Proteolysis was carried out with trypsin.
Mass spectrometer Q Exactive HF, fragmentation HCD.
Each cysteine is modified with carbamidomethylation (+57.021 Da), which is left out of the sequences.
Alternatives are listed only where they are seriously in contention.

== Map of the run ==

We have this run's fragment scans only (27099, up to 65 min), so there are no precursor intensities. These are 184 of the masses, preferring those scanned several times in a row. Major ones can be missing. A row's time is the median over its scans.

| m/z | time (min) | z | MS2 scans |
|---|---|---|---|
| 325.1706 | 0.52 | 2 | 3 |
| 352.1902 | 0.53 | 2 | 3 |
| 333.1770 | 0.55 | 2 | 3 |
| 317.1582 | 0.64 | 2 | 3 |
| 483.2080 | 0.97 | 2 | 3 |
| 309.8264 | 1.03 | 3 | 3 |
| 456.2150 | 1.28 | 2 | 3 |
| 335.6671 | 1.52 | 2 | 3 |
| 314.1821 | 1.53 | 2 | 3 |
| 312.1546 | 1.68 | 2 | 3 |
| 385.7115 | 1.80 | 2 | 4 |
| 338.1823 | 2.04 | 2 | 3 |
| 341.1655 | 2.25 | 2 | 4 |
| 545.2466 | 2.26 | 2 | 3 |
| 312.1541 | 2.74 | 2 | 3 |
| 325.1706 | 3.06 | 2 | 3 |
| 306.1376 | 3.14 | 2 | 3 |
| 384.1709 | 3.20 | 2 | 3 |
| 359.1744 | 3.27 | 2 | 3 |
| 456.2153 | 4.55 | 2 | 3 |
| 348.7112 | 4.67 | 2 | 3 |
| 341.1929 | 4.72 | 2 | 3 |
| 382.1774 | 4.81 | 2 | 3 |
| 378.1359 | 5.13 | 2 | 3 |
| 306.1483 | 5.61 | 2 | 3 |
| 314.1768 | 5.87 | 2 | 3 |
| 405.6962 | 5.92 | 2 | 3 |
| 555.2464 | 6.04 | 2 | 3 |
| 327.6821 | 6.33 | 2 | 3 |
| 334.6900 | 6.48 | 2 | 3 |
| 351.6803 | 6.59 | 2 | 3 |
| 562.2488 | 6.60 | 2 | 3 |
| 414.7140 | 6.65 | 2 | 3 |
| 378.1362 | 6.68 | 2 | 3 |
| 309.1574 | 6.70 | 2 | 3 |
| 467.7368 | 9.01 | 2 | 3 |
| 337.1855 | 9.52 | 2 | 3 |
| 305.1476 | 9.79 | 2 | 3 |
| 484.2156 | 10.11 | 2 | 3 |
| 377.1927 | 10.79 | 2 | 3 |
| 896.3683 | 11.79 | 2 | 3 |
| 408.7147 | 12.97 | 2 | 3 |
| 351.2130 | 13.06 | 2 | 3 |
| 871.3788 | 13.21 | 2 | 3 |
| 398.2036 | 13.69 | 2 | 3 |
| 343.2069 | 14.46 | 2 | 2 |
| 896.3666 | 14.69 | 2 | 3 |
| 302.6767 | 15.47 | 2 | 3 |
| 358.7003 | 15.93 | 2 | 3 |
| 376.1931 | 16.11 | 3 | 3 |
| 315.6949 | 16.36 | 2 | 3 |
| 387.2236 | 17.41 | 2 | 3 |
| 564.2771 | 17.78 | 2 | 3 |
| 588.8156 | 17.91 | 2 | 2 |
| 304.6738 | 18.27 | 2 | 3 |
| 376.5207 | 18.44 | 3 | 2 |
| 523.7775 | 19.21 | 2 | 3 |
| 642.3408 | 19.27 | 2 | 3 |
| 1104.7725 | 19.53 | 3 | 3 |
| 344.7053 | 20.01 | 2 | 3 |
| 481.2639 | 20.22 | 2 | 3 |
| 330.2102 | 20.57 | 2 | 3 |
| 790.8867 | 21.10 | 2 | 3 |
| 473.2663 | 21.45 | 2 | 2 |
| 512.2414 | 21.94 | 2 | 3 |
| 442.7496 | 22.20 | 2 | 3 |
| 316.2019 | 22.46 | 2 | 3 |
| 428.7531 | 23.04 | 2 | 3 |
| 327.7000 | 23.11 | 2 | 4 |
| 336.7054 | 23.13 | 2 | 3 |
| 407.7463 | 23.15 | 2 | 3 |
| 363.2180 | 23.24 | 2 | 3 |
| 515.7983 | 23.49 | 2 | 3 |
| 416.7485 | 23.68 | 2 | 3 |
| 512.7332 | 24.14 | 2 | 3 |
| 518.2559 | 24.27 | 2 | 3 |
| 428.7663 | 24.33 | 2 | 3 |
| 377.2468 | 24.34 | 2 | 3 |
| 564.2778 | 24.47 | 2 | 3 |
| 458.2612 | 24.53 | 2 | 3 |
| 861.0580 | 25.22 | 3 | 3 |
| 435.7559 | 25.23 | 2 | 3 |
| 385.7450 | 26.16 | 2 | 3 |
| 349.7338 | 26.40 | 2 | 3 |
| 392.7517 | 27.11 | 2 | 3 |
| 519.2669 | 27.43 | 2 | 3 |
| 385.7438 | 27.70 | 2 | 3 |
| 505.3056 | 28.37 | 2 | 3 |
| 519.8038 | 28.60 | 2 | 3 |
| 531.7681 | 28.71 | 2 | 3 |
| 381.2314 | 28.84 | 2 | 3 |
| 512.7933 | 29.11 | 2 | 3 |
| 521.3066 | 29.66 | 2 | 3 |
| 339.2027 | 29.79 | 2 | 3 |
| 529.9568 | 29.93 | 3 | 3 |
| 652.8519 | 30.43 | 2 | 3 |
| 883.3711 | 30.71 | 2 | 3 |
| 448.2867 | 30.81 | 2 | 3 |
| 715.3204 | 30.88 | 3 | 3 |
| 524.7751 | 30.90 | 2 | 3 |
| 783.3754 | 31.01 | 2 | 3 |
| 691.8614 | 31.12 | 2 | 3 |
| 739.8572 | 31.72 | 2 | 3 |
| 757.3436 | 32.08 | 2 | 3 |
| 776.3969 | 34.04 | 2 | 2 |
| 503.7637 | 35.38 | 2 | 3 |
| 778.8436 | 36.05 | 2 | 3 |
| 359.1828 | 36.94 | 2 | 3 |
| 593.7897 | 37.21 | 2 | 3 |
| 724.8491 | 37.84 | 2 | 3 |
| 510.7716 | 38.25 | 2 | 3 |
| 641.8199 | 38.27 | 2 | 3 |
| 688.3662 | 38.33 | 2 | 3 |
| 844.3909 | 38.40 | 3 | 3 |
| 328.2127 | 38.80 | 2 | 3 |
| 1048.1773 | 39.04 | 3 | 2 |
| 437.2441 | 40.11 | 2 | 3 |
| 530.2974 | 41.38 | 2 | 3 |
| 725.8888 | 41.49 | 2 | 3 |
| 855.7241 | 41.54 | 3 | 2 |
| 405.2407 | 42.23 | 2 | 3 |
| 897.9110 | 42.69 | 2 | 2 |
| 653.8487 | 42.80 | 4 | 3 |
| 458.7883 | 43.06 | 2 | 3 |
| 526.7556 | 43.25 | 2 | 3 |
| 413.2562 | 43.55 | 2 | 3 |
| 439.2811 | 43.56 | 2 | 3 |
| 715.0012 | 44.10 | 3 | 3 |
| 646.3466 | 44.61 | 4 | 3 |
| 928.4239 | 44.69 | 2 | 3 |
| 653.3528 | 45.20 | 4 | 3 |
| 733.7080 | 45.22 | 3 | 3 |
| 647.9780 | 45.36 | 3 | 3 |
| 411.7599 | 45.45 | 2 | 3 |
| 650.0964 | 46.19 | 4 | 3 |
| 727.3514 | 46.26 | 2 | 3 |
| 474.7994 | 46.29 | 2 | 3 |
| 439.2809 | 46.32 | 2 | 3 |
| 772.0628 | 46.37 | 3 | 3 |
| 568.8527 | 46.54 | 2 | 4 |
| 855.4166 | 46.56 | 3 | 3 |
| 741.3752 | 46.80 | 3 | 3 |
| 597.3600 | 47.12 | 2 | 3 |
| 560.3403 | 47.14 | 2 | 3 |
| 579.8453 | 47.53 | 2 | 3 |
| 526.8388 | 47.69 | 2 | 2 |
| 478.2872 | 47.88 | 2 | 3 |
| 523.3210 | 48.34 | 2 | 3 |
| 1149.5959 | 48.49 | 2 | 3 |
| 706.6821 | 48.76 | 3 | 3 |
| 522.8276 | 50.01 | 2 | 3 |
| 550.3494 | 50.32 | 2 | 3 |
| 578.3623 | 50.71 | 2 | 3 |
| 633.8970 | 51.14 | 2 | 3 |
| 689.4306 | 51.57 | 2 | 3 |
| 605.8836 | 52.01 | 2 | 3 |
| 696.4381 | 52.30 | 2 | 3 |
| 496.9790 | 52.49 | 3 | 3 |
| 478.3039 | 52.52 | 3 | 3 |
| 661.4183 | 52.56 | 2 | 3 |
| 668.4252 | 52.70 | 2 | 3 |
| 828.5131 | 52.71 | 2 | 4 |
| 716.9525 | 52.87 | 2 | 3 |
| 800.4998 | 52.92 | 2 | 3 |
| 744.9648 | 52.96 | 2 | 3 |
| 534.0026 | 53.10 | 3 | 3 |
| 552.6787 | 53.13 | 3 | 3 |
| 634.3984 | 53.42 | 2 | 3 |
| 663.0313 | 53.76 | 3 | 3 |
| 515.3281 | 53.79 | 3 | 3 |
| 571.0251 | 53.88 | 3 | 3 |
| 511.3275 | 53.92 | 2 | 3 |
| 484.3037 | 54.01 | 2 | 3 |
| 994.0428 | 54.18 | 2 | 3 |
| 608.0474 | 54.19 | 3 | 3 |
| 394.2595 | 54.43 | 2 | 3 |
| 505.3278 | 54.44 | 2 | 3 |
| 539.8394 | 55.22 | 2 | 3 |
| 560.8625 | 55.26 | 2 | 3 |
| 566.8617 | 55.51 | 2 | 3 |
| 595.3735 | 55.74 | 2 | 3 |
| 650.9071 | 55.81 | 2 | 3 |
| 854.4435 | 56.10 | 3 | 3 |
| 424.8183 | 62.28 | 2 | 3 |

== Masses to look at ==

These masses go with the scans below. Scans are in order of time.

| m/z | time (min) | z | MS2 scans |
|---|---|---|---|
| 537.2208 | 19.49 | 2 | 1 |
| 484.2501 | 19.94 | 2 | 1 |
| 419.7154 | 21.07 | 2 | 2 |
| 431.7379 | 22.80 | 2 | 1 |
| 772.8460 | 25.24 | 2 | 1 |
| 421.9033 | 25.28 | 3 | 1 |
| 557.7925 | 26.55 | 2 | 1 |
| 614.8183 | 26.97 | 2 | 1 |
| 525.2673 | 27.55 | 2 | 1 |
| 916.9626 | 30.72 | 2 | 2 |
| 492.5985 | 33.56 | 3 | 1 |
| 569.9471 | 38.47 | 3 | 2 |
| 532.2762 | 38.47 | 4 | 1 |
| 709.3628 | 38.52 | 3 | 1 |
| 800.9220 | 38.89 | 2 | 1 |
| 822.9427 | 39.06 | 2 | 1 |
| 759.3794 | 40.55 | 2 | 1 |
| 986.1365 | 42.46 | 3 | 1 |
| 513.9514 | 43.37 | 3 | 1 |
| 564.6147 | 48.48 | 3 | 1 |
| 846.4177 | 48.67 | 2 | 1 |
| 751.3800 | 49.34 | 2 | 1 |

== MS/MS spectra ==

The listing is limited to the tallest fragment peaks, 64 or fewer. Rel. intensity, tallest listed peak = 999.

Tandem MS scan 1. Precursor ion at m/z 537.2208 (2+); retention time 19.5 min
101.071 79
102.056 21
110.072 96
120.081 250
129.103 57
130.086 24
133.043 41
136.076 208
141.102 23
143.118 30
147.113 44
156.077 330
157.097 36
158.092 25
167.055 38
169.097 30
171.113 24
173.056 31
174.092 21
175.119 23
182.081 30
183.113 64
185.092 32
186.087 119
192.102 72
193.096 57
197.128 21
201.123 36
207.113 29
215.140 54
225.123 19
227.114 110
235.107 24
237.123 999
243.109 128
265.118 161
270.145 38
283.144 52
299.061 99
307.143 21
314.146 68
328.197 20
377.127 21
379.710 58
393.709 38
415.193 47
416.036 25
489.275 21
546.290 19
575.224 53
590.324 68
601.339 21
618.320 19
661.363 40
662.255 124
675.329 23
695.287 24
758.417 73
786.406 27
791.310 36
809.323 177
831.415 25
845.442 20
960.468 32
Fragment annotation: 156.077 is y1 +H, 227.114 is y2 +A, 314.146 is y3 +S, 415.193 is y4 +T, 575.224 is y5 +C, 662.255 is y6 +S, 809.323 is y7 +F, 265.118 is b2 +TY, 791.310 is y7-H2O, 237.123 is a2, 207.113 is internal FS-CO, 235.107 is internal FS, 110.072 is immonium H, 120.081 is immonium F, 133.043 is immonium C(cam), 136.076 is immonium Y
Best candidate: TYFSCTSAH
Conf.: 99%
Also possible: nothing close

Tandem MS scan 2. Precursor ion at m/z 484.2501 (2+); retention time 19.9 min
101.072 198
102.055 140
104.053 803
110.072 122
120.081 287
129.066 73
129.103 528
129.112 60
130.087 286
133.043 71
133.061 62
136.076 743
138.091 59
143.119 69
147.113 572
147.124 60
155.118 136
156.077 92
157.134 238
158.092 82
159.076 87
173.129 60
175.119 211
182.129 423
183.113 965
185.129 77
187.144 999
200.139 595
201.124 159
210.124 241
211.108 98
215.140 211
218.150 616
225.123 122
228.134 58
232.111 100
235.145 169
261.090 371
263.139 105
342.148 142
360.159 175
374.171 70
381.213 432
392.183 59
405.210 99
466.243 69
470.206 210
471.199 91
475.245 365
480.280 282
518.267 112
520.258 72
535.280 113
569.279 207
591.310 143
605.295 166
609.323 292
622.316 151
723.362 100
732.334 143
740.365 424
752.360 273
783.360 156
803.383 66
Fragment annotation: 147.113 is y1 +K, 218.150 is y2 +A, 381.213 is y3 +Y, 480.280 is y4 +V, 609.323 is y5 +E, 740.365 is y6 +M, 228.134 is b2 +QV, 129.103 is y1-H2O, 130.087 is y1-NH3, 201.124 is y2-NH3, 591.310 is y5-H2O, 210.124 is b2-H2O, 211.108 is b2-NH3, 342.148 is b3-NH3, 470.206 is b4-H2O, 569.279 is b5-H2O, 732.334 is b6-H2O, 803.383 is b7-H2O, 101.072 is a1, 200.139 is a2, 475.245 is precursor-H2O++, 235.145 is internal VY-CO, 261.090 is internal ME, 263.139 is internal VY, 360.159 is internal VME, 374.171 is internal EVY-H2O, 392.183 is internal EVY, 102.055 is immonium E, 104.053 is immonium M, 136.076 is immonium Y
Best candidate: QVMEVYAK
Conf.: 99%
Also possible: nothing close

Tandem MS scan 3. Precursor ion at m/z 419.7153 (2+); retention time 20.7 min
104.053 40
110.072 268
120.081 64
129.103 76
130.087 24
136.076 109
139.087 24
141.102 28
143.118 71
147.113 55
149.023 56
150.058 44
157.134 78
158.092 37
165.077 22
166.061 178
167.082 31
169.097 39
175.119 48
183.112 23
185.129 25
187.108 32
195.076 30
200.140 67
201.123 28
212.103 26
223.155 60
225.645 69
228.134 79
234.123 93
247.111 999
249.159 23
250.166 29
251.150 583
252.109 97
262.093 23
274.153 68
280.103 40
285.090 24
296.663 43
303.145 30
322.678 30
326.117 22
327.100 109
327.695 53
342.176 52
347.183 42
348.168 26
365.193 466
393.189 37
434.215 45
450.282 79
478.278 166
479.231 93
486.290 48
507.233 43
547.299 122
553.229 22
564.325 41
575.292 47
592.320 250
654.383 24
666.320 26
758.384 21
Fragment annotation: 150.058 is y1 +M, 247.111 is y2 +P, 251.150 is b2 +IH, 365.193 is b3 +N, 478.278 is b4 +I, 592.320 is b5 +N, 296.663 is b5++, 347.183 is b3-H2O, 348.168 is b3-NH3, 575.292 is b5-NH3, 223.155 is a2, 450.282 is a4, 564.325 is a5, 200.140 is internal NI-CO, 212.103 is internal NP, 228.134 is internal NI, 252.109 is internal HN, 342.176 is internal NIN, 104.053 is immonium M, 110.072 is immonium H
Best candidate: IHNINPM
Conf.: 95%
Also possible: nothing close

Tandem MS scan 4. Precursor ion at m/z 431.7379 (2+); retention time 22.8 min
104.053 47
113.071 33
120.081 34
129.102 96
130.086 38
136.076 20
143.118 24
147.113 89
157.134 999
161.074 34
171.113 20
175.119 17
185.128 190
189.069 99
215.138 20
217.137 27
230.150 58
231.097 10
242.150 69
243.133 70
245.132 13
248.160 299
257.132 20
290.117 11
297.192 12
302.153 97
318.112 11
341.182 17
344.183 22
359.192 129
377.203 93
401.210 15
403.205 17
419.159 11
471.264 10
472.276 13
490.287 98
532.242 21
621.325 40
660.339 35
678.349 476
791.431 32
Fragment annotation: 147.113 is y1 +K, 248.160 is y2 +T, 377.203 is y3 +E, 490.287 is y4 +I, 621.325 is y5 +M, 678.349 is y6 +G, 791.431 is y7 +L, 185.128 is b2 +AL, 242.150 is b3 +G, 129.102 is y1-H2O, 130.086 is y1-NH3, 230.150 is y2-H2O, 359.192 is y3-H2O, 472.276 is y4-H2O, 660.339 is y6-H2O, 157.134 is a2, 143.118 is internal LG-CO, 161.074 is internal GM-CO, 171.113 is internal LG, 189.069 is internal GM, 215.138 is internal IE-CO, 217.137 is internal MI-CO, 231.097 is internal ET, 243.133 is internal IE, 245.132 is internal MI, 302.153 is internal LGM, 344.183 is internal IET, 104.053 is immonium M
Best candidate: ALGMIETK
Conf.: 99%
Also possible: nothing close

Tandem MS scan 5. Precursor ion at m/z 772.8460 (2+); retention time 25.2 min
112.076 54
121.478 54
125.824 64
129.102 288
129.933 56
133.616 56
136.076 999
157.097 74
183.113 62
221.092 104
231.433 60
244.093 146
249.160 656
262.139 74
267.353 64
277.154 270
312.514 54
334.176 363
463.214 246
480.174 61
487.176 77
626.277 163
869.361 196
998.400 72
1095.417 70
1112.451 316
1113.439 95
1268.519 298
Fragment annotation: 262.139 is y2 +DK, 463.214 is y4 +SN, 626.277 is y5 +Y, 869.361 is y7 +NE, 998.400 is y8 +E, 1112.451 is y9 +N, 277.154 is b2 +LY, 334.176 is b3 +G, 129.102 is y1-H2O, 1095.417 is y9-NH3, 249.160 is a2, 157.097 is internal GV, 221.092 is internal YG, 244.093 is internal NE, 480.174 is internal YSND, 487.176 is internal NENE, 136.076 is immonium Y
Best candidate: LYGVNENEYSNDK
Conf.: 99%
Also possible: nothing close

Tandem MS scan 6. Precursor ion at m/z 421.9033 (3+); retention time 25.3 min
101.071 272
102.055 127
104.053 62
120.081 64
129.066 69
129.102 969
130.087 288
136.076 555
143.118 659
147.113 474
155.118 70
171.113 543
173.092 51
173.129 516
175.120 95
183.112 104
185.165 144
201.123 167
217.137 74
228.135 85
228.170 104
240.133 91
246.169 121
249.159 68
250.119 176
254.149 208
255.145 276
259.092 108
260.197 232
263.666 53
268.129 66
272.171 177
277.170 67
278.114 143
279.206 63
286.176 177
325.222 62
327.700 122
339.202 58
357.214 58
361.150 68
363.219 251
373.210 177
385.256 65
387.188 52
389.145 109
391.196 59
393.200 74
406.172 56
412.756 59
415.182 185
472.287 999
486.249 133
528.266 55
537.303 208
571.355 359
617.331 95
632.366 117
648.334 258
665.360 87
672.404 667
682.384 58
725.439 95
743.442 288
Fragment annotation: 147.113 is y1 +K, 260.197 is y2 +I, 537.303 is y4 +NY, 665.360 is y5 +Q, 228.170 is b2 +VK, 357.214 is b3 +E, 486.249 is b4 +E, 129.102 is y1-H2O, 130.087 is y1-NH3, 648.334 is y5-NH3, 339.202 is b3-H2O, 101.071 is immonium Q, 102.055 is immonium E, 136.076 is immonium Y
Best candidate: VKEEIQNYIK
Conf.: 99%
Also possible: nothing close

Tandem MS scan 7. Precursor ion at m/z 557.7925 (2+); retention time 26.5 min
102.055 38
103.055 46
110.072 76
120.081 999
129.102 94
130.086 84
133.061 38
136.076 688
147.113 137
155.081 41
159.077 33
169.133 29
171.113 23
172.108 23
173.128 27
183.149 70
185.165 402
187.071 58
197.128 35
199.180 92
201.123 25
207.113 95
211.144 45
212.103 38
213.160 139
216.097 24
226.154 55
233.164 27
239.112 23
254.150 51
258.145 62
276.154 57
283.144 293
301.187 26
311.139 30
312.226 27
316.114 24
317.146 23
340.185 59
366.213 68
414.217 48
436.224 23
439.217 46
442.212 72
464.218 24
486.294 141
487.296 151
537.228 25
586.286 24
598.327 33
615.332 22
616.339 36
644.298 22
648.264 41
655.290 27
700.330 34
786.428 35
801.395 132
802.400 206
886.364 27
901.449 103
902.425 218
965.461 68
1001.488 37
Fragment annotation: 147.113 is y1 +K, 276.154 is y2 +E, 439.217 is y3 +Y, 586.286 is y4 +F, 700.330 is y5 +N, 902.425 is y7 +TT, 1001.488 is y8 +V, 213.160 is b2 +IV, 129.102 is y1-H2O, 130.086 is y1-NH3, 258.145 is y2-H2O, 185.165 is a2, 173.128 is internal VT-CO, 201.123 is internal VT, 216.097 is internal TN, 283.144 is internal FY-CO, 311.139 is internal FY, 317.146 is internal TTN, 102.055 is immonium E, 120.081 is immonium F, 136.076 is immonium Y
Best candidate: IVTTNFYEK
Conf.: 99%
Also possible: nothing close

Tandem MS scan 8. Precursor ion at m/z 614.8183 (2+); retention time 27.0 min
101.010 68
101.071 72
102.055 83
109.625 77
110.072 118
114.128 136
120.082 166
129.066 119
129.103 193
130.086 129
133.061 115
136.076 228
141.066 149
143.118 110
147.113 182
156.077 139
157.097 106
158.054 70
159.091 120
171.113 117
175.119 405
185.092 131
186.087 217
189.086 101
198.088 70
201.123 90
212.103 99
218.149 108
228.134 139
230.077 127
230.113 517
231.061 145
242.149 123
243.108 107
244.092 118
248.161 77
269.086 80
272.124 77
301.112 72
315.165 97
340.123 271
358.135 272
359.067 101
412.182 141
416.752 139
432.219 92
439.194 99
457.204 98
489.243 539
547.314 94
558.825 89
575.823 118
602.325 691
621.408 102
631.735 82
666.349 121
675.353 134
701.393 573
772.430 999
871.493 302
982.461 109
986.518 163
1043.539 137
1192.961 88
Fragment annotation: 175.119 is y1 +R, 432.219 is y4 +AAD, 489.243 is y5 +G, 602.325 is y6 +L, 701.393 is y7 +V, 772.430 is y8 +A, 871.493 is y9 +V, 986.518 is y10 +D, 1043.539 is y11 +G, 186.087 is b3 +GGA, 243.108 is b4 +G, 358.135 is b5 +D, 457.204 is b6 +V, 340.123 is b5-H2O, 439.194 is b6-H2O, 101.071 is internal GA-CO, 129.066 is internal GA, 143.118 is internal VA-CO, 171.113 is internal VA, 242.149 is internal LGA, 244.092 is internal AGD, 272.124 is internal GDV, 301.112 is internal GAGD
Best candidate: GGAGDVAVLGAADR
Conf.: 99%
Also possible: nothing close

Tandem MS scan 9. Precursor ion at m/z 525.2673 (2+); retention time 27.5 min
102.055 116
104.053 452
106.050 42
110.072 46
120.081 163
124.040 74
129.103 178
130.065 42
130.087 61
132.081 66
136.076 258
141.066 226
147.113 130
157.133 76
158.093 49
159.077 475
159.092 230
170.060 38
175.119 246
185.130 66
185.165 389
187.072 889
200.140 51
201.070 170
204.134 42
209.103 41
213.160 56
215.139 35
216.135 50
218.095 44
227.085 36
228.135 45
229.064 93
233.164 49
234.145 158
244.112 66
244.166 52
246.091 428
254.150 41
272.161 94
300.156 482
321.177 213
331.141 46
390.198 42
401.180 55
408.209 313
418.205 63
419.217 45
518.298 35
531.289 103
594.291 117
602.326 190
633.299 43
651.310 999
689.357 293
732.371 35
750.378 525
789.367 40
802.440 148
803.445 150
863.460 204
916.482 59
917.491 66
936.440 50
Fragment annotation: 147.113 is y1 +K, 234.145 is y2 +S, 321.177 is y3 +S, 408.209 is y4 +S, 594.291 is y5 +W, 651.310 is y6 +G, 750.378 is y7 +V, 863.460 is y8 +L, 187.072 is b2 +GE, 300.156 is b3 +L, 129.103 is y1-H2O, 130.087 is y1-NH3, 216.135 is y2-H2O, 390.198 is y4-H2O, 633.299 is y6-H2O, 732.371 is y7-H2O, 159.077 is a2, 272.161 is a3, 185.165 is internal LV-CO, 213.160 is internal LV, 331.141 is internal GWS, 102.055 is immonium E, 159.092 is immonium W
Best candidate: GELVGWSSSK
Conf.: 99%
Also possible: nothing close

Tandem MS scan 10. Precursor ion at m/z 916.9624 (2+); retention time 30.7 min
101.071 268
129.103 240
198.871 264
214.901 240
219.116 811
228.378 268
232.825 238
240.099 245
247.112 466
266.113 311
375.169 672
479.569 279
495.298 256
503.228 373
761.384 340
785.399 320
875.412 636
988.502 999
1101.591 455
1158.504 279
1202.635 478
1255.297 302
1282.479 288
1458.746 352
Fragment annotation: 761.384 is y8, 875.412 is y9 +N, 988.502 is y10 +L, 1101.591 is y11 +I, 1202.635 is y12 +T, 1458.746 is y14 +QQ, 247.112 is b2 +M[Oxidation]V, 375.169 is b3 +Q, 503.228 is b4 +Q, 129.103 is y1-H2O, 785.399 is y15-NH3++, 219.116 is a2, 101.071 is immonium Q
Best candidate: M[Oxidation]VQQQTILNVADNSGAK
Conf.: 99%
Also possible: nothing close

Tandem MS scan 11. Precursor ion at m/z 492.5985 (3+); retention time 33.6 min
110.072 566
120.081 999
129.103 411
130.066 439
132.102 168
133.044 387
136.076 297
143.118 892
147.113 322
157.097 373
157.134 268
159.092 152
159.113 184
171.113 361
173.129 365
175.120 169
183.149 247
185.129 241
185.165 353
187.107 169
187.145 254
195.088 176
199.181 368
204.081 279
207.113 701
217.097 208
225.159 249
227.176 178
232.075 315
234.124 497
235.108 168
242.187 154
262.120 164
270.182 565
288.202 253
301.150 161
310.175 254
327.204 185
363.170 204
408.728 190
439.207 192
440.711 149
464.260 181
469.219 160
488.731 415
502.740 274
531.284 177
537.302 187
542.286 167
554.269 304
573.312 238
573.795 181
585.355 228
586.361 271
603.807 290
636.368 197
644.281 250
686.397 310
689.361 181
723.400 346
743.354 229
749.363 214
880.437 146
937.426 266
Fragment annotation: 132.102 is y1 +L, 363.170 is y3 +CA, 644.281 is y6 +GSH, 743.354 is y7 +V, 440.711 is y8++ +H, 937.426 is y9 +G, 469.219 is y9++, 554.269 is y11++ +GI, 603.807 is y12++ +V, 157.097 is b2 +VG, 270.182 is b3 +I, 185.129 is y2-H2O, 129.103 is a2, 242.187 is a3, 327.204 is internal GIVG, 110.072 is immonium H, 133.044 is immonium C(cam)
Best candidate: VGIVGIGHVGSHCAL
Conf.: 99%
Also possible: nothing close

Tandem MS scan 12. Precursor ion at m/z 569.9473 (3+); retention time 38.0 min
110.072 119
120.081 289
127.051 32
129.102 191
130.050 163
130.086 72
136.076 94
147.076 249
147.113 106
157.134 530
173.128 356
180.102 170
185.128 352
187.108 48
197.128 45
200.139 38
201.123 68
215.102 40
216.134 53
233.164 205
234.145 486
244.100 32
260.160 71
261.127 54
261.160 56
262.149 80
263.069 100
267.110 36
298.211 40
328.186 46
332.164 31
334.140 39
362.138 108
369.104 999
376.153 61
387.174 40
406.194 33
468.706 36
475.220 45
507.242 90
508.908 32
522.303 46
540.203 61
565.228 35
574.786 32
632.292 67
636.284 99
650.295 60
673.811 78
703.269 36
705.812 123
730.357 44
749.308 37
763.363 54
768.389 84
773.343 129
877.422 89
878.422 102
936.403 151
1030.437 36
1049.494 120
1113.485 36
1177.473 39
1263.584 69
Fragment annotation: 147.113 is y1 +K, 234.145 is y2 +S, 406.194 is y4 +GD, 507.242 is y5 +T, 636.284 is y6 +E, 773.343 is y7 +H, 387.174 is y7++, 936.403 is y8 +Y, 468.706 is y8++, 1049.494 is y9 +L, 574.786 is y10++ +V, 1263.584 is y11 +D, 632.292 is y11++, 705.812 is y12++ +M[Oxidation], 185.128 is b2 +LA, 298.211 is b3 +I, 129.102 is y1-H2O, 130.086 is y1-NH3, 216.134 is y2-H2O, 673.811 is y12-CH4SO++, 157.134 is a2, 328.186 is internal DVL, 332.164 is internal AIM[Oxidation], 362.138 is internal M[Oxidation]DV, 376.153 is internal IM[Oxidation]D, 475.220 is internal IM[Oxidation]DV, 110.072 is immonium H, 136.076 is immonium Y
Best candidate: LAIM[Oxidation]DVLYHETGDSK
Conf.: 99%
Also possible: nothing close

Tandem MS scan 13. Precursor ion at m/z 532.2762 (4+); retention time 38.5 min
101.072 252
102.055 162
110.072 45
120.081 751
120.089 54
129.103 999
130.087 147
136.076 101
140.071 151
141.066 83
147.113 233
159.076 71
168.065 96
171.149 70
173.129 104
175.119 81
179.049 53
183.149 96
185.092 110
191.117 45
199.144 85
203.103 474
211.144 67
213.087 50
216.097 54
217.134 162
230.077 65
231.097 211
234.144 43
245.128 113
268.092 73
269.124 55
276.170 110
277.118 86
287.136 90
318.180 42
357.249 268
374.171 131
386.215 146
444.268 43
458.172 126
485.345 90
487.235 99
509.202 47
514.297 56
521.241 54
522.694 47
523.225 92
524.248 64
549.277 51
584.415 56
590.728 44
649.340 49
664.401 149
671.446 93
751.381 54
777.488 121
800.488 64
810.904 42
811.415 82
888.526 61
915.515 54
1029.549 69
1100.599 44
Fragment annotation: 147.113 is y1 +K, 357.249 is y3 +PI, 485.345 is y4 +K, 584.415 is y5 +V, 671.446 is y6 +S, 800.488 is y7 +E, 915.515 is y8 +D, 1029.549 is y9 +N, 1100.599 is y10 +A, 231.097 is b2 +TE, 549.277 is b9++, 129.103 is y1-H2O, 130.087 is y1-NH3, 213.087 is b2-H2O, 203.103 is a2, 374.171 is internal PFE, 521.241 is internal PFEF, 102.055 is immonium E, 120.081 is immonium F
Best candidate: TEFKPFEFANDESVKPIK
Conf.: 99%
Also possible: nothing close

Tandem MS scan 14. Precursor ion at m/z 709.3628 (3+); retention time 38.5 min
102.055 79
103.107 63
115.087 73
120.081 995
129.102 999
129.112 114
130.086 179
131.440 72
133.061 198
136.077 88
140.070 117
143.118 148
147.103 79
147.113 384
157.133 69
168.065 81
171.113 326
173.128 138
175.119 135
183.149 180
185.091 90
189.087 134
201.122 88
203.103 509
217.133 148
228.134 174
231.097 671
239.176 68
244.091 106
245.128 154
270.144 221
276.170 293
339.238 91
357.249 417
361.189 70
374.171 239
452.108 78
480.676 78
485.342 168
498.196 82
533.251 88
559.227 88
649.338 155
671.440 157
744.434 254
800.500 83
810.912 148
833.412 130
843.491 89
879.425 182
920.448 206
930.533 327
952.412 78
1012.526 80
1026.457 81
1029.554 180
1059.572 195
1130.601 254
Same neutral mass as scan 13, at another charge and at about the same time. Shared peaks include that scan's b2, y1, y3, y4, y6 and y9.
Fragment annotation: 147.113 is y1 +K, 357.249 is y3 +PI, 485.342 is y4 +K, 671.440 is y6 +SV, 1029.554 is y9 +NDE, 810.912 is y14++, 231.097 is b2 +TE, 879.425 is b7, 129.102 is y1-H2O, 130.086 is y1-NH3, 339.238 is y3-H2O, 1012.526 is y9-NH3, 203.103 is a2, 374.171 is internal PFE, 102.055 is immonium E, 120.081 is immonium F
Best candidate: TEFKPFEFANDESVKPIK
Conf.: 99%
Also possible: nothing close

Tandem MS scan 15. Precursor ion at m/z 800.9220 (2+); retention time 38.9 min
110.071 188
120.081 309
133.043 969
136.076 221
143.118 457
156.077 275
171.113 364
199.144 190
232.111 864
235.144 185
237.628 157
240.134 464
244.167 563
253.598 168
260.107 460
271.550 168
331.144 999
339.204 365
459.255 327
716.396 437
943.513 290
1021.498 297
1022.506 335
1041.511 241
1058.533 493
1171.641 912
Fragment annotation: 244.167 is y2 +PK, 459.255 is y4 +NT, 716.396 is y7 +SGI, 943.513 is y9 +NL, 1058.533 is y10 +D, 1171.641 is y11 +I, 171.113 is b2 +AV, 331.144 is b3 +C, 1041.511 is y10-NH3, 143.118 is a2, 232.111 is internal VC-CO, 260.107 is internal VC, 133.043 is immonium C(cam)
Best candidate: AVCVIDNLSGINTPK
Conf.: 99%
Also possible: nothing close

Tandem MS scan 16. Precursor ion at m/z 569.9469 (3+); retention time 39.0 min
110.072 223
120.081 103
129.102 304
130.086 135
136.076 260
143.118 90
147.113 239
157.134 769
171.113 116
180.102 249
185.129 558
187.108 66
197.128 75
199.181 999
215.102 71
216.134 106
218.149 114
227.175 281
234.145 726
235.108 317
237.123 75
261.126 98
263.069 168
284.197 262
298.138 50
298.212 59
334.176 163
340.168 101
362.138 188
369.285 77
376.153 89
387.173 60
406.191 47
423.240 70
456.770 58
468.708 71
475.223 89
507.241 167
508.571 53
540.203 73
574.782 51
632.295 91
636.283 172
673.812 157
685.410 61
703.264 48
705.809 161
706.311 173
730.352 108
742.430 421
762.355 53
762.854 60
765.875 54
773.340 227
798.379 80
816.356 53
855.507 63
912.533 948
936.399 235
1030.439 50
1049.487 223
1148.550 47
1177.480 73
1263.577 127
Same precursor as scan 12. Shared peaks include that scan's y7++, y8, y8++, y9, y10++, y11, y11++ and y12++.
Fragment annotation: 147.113 is y1 +K, 234.145 is y2 +S, 406.191 is y4 +GD, 507.241 is y5 +T, 636.283 is y6 +E, 773.340 is y7 +H, 387.173 is y7++, 936.399 is y8 +Y, 468.708 is y8++, 1049.487 is y9 +L, 1148.550 is y10 +V, 574.782 is y10++, 1263.577 is y11 +D, 632.295 is y11++, 705.809 is y12++ +M[Oxidation], 762.355 is y13++ +I, 508.571 is y13+++, 185.129 is b2 +LA, 298.212 is b3 +I, 129.102 is y1-H2O, 130.086 is y1-NH3, 216.134 is y2-H2O, 673.812 is y12-CH4SO++, 730.352 is y13-CH4SO++, 157.134 is a2, 187.108 is internal DV-CO, 215.102 is internal DV, 261.126 is internal IM[Oxidation], 263.069 is internal M[Oxidation]D, 362.138 is internal M[Oxidation]DV, 376.153 is internal IM[Oxidation]D, 475.223 is internal IM[Oxidation]DV, 110.072 is immonium H, 136.076 is immonium Y, 706.311 is y12++ iso1, 762.854 is y13++ iso1
Best candidate: LAIM[Oxidation]DVLYHETGDSK
Conf.: 99%
Also possible: nothing close

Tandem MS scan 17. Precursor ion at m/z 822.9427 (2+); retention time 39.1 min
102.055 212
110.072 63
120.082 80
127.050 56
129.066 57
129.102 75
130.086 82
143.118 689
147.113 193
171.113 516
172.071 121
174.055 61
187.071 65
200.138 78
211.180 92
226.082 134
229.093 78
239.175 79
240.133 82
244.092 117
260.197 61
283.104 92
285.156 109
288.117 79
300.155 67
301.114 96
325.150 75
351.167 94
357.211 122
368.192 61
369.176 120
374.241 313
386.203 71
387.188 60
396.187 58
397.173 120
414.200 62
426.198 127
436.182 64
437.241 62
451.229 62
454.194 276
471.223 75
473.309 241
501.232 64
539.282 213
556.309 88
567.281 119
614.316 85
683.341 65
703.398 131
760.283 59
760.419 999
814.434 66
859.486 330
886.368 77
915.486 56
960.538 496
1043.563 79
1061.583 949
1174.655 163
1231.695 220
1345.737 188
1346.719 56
Fragment annotation: 147.113 is y1 +K, 260.197 is y2 +I, 374.241 is y3 +N, 473.309 is y4 +V, 703.398 is y6 +TE, 760.419 is y7 +G, 859.486 is y8 +V, 960.538 is y9 +T, 1061.583 is y10 +T, 1174.655 is y11 +L, 1231.695 is y12 +G, 1345.737 is y13 +N, 171.113 is b2 +GL, 300.155 is b3 +E, 414.200 is b4 +N, 471.223 is b5 +G, 129.102 is y1-H2O, 130.086 is y1-NH3, 357.211 is y3-NH3, 1043.563 is y10-H2O, 396.187 is b4-H2O, 397.173 is b4-NH3, 454.194 is b5-NH3, 567.281 is b6-NH3, 143.118 is a2, 386.203 is a4, 814.434 is precursor-NH3++, 172.071 is internal NG, 226.082 is internal EN-H2O, 244.092 is internal EN, 283.104 is internal ENG-H2O, 285.156 is internal NGL, 288.117 is internal GTE, 301.114 is internal ENG, 387.188 is internal VGTE, 102.055 is immonium E
Best candidate: GLENGLTTVGTEVNIK
Conf.: 99%
Also possible: nothing close

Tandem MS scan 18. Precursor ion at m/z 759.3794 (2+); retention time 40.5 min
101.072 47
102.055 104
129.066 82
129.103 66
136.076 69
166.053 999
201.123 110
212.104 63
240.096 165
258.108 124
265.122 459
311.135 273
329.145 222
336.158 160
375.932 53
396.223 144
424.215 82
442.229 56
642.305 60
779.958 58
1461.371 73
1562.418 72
Fragment annotation: 166.053 is y1 +M[Oxidation], 265.122 is y2 +V, 336.158 is y3 +A, 258.108 is b2 +EQ, 329.145 is b3 +A, 442.229 is b4 +I, 201.123 is y2-CH4SO, 240.096 is b2-H2O, 311.135 is b3-H2O, 424.215 is b4-H2O, 102.055 is a1, 129.066 is internal AG, 101.072 is immonium Q
Best candidate: EQAIIAEEAGAVAVM[Oxidation]
Conf.: 90%
Also possible: nothing close

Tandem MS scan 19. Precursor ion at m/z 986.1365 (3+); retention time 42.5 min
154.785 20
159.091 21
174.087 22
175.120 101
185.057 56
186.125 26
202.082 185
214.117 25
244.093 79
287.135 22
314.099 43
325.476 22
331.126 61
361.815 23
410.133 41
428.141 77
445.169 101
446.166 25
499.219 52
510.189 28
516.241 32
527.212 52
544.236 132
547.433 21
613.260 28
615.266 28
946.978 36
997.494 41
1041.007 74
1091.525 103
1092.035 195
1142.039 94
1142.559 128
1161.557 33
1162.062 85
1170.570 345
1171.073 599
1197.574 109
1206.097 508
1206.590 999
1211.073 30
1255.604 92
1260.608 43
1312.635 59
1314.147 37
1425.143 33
Fragment annotation: 175.120 is y1 +R, 946.978 is y16++, 997.494 is y17++ +T, 1041.007 is y18++ +S, 1091.525 is y19++ +T, 1142.039 is y20++ +T, 1170.570 is y21++ +G, 1206.097 is y22++ +A, 1255.604 is y23++ +V, 1312.635 is y24++ +N, 202.082 is b2 +SN, 331.126 is b3 +E, 445.169 is b4 +N, 544.236 is b5 +V, 615.266 is b6 +A, 287.135 is y2-NH3, 1161.557 is y21-H2O++, 1162.062 is y21-NH3++, 1197.574 is y22-NH3++, 185.057 is b2-NH3, 314.099 is b3-NH3, 428.141 is b4-NH3, 527.212 is b5-NH3, 174.087 is a2, 516.241 is a5, 186.125 is internal NV-CO, 214.117 is internal NV, 244.093 is internal NE, 1092.035 is y19++ iso1, 1171.073 is y21++ iso1, 1206.590 is y22++ iso1
Best candidate: SNENVAGTTSTNLSLEEEREAYAALER selected as M+2
Conf.: 90%
Also possible: nothing close

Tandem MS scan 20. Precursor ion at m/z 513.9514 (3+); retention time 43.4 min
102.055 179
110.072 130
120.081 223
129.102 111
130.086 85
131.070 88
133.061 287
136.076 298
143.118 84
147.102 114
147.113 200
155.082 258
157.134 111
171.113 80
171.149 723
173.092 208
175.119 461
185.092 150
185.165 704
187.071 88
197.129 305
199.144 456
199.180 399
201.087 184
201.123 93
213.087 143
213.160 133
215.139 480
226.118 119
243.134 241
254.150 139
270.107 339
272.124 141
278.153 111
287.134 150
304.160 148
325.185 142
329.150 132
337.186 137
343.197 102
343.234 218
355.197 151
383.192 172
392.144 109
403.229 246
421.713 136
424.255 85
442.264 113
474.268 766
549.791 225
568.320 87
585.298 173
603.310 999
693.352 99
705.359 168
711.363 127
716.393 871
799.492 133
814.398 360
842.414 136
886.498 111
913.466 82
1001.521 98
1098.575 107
Fragment annotation: 175.119 is y1 +R, 304.160 is y2 +E, 403.229 is y3 +V, 474.268 is y4 +A, 603.310 is y5 +E, 716.393 is y6 +I, 886.498 is y8 +GI, 1001.521 is y9 +D, 1098.575 is y10 +P, 549.791 is y10++, 199.144 is b2 +VV, 442.264 is b5 +ATA, 711.363 is b8 +PDG, 287.134 is y2-NH3, 585.298 is y5-H2O, 424.255 is b5-H2O, 693.352 is b8-H2O, 171.149 is a2, 143.118 is internal VA-CO, 155.082 is internal AT-H2O, 171.113 is internal VA, 173.092 is internal AT, 185.092 is internal PD-CO, 201.087 is internal EA, 213.087 is internal PD, 215.139 is internal IE-CO, 243.134 is internal IE, 270.107 is internal PDG, 343.197 is internal VATA, 383.192 is internal PDGI, 102.055 is immonium E
Best candidate: VVATAPDGIIEAVER
Conf.: 99%
Also possible: nothing close

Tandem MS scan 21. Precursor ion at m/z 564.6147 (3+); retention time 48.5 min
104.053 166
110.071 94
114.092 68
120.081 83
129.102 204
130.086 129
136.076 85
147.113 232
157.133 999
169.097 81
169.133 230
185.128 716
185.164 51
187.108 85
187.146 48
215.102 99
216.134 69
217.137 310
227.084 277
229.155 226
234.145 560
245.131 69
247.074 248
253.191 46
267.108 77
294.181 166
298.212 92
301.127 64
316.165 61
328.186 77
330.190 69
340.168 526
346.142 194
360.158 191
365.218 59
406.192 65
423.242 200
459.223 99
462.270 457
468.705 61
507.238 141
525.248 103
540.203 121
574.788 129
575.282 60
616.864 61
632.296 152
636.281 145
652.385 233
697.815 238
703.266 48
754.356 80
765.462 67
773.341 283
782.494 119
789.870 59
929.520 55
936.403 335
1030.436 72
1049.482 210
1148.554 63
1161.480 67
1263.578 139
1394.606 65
Compared with scan 16, this peptide measures about 16.00 Da lighter. Shared peaks include scan 16's y7, y8, y8++, y9, y10, y10++, y11 and y11++. Moved by the same mass, divided by the ion's charge: that scan's y12++ to 697.815, y13++ to 754.356.
Fragment annotation: 147.113 is y1 +K, 234.145 is y2 +S, 406.192 is y4 +GD, 507.238 is y5 +T, 636.281 is y6 +E, 773.341 is y7 +H, 936.403 is y8 +Y, 468.705 is y8++, 1049.482 is y9 +L, 525.248 is y9++, 1148.554 is y10 +V, 574.788 is y10++, 1263.578 is y11 +D, 632.296 is y11++, 697.815 is y12++ +M, 754.356 is y13++ +I, 789.870 is y14++ +A, 185.128 is b2 +LA, 298.212 is b3 +I, 129.102 is y1-H2O, 130.086 is y1-NH3, 216.134 is y2-H2O, 157.133 is a2, 187.108 is internal DV-CO, 215.102 is internal DV, 217.137 is internal IM-CO, 245.131 is internal IM, 247.074 is internal MD, 267.108 is internal HE, 301.127 is internal YH, 328.186 is internal DVL, 346.142 is internal MDV, 360.158 is internal IMD, 459.223 is internal IMDV, 104.053 is immonium M, 110.071 is immonium H, 136.076 is immonium Y
Best candidate: LAIMDVLYHETGDSK
Conf.: 99%
Also possible: nothing close

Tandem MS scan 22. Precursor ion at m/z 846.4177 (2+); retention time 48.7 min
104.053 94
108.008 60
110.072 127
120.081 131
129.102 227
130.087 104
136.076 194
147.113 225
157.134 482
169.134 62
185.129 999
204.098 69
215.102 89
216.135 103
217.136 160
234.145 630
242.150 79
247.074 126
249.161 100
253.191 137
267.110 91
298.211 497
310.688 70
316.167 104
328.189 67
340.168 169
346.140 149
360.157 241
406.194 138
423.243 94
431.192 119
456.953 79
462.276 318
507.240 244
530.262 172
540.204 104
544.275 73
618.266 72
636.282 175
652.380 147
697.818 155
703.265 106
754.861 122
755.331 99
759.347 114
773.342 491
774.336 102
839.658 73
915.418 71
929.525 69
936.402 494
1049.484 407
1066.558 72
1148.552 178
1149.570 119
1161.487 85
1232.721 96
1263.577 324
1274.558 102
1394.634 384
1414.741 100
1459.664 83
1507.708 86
Same neutral mass as scan 21, at another charge and at about the same time. Shared peaks include scan 21's y5, y6, y7, y8, y9, y10, y11 and y12++.
Fragment annotation: 147.113 is y1 +K, 234.145 is y2 +S, 406.194 is y4 +GD, 507.240 is y5 +T, 636.282 is y6 +E, 773.342 is y7 +H, 936.402 is y8 +Y, 1049.484 is y9 +L, 1148.552 is y10 +V, 1263.577 is y11 +D, 1394.634 is y12 +M, 697.818 is y12++, 1507.708 is y13 +I, 185.129 is b2 +LA, 298.211 is b3 +I, 544.275 is b5 +MD, 129.102 is y1-H2O, 130.087 is y1-NH3, 216.135 is y2-H2O, 618.266 is y6-H2O, 755.331 is y7-H2O, 157.134 is a2, 215.102 is internal DV, 247.074 is internal MD, 267.110 is internal HE, 316.167 is internal AIM, 346.140 is internal MDV, 360.157 is internal IMD, 104.053 is immonium M, 110.072 is immonium H, 136.076 is immonium Y
Best candidate: LAIMDVLYHETGDSK
Conf.: 99%
Also possible: nothing close

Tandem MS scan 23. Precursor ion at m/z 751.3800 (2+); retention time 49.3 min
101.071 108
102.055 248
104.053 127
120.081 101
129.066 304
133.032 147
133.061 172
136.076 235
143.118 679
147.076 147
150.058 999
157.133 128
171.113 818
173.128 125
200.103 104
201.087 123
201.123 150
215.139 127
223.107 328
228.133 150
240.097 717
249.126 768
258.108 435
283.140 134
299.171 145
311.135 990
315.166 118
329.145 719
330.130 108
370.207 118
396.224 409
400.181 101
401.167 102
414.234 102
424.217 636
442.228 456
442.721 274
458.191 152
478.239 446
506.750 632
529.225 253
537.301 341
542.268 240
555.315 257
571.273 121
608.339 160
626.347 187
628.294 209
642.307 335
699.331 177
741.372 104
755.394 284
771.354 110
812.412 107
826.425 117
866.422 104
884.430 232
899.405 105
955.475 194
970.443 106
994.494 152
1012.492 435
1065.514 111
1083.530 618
Compared with scan 18, the neutral mass is about 16.00 Da lighter. Shared peaks include that scan's b2, b3 and b4. Moved by the same mass: scan 18's y1 to 150.058, y2 to 249.126.
Fragment annotation: 150.058 is y1 +M, 249.126 is y2 +V, 258.108 is b2 +EQ, 329.145 is b3 +A, 442.228 is b4 +I, 555.315 is b5 +I, 626.347 is b6 +A, 755.394 is b7 +E, 884.430 is b8 +E, 955.475 is b9 +A, 1012.492 is b10 +G, 1083.530 is b11 +A, 240.097 is b2-H2O, 311.135 is b3-H2O, 424.217 is b4-H2O, 537.301 is b5-H2O, 608.339 is b6-H2O, 866.422 is b8-H2O, 1065.514 is b11-H2O, 102.055 is a1, 414.234 is a4, 129.066 is internal AG, 143.118 is internal AV-CO, 171.113 is internal AV, 200.103 is internal QA, 201.087 is internal AE, 228.133 is internal GAV, 299.171 is internal AGAV, 330.130 is internal AEE, 401.167 is internal AEEA, 101.071 is immonium Q, 104.053 is immonium M
Best candidate: EQAIIAEEAGAVAVM
Conf.: 99%
Also possible: nothing close

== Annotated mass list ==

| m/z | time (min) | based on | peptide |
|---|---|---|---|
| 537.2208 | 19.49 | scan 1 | TYFSCTSAH |
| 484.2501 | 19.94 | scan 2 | QVMEVYAK |
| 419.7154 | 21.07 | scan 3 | IHNINPM |
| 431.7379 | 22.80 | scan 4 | ALGMIETK |
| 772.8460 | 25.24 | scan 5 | LYGVNENEYSNDK |
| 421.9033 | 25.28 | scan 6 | VKEEIQNYIK |
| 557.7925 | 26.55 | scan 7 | IVTTNFYEK |
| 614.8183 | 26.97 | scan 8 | GGAGDVAVLGAADR |
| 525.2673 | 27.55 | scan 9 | GELVGWSSSK |
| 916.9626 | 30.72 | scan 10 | M[Oxidation]VQQQTILNVADNSGAK |
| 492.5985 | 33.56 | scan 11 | VGIVGIGHVGSHCAL |
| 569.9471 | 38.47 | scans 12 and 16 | LAIM[Oxidation]DVLYHETGDSK |
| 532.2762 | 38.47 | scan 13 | TEFKPFEFANDESVKPIK |
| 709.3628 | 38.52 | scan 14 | TEFKPFEFANDESVKPIK |
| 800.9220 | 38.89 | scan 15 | AVCVIDNLSGINTPK |
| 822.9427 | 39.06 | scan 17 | GLENGLTTVGTEVNIK |
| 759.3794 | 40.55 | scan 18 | EQAIIAEEAGAVAVM[Oxidation] |
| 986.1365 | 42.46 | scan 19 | SNENVAGTTSTNLSLEEEREAYAALER selected as M+2 |
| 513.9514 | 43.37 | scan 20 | VVATAPDGIIEAVER |
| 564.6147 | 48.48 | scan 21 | LAIMDVLYHETGDSK |
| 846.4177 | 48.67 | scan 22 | LAIMDVLYHETGDSK |
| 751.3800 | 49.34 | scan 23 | EQAIIAEEAGAVAVM |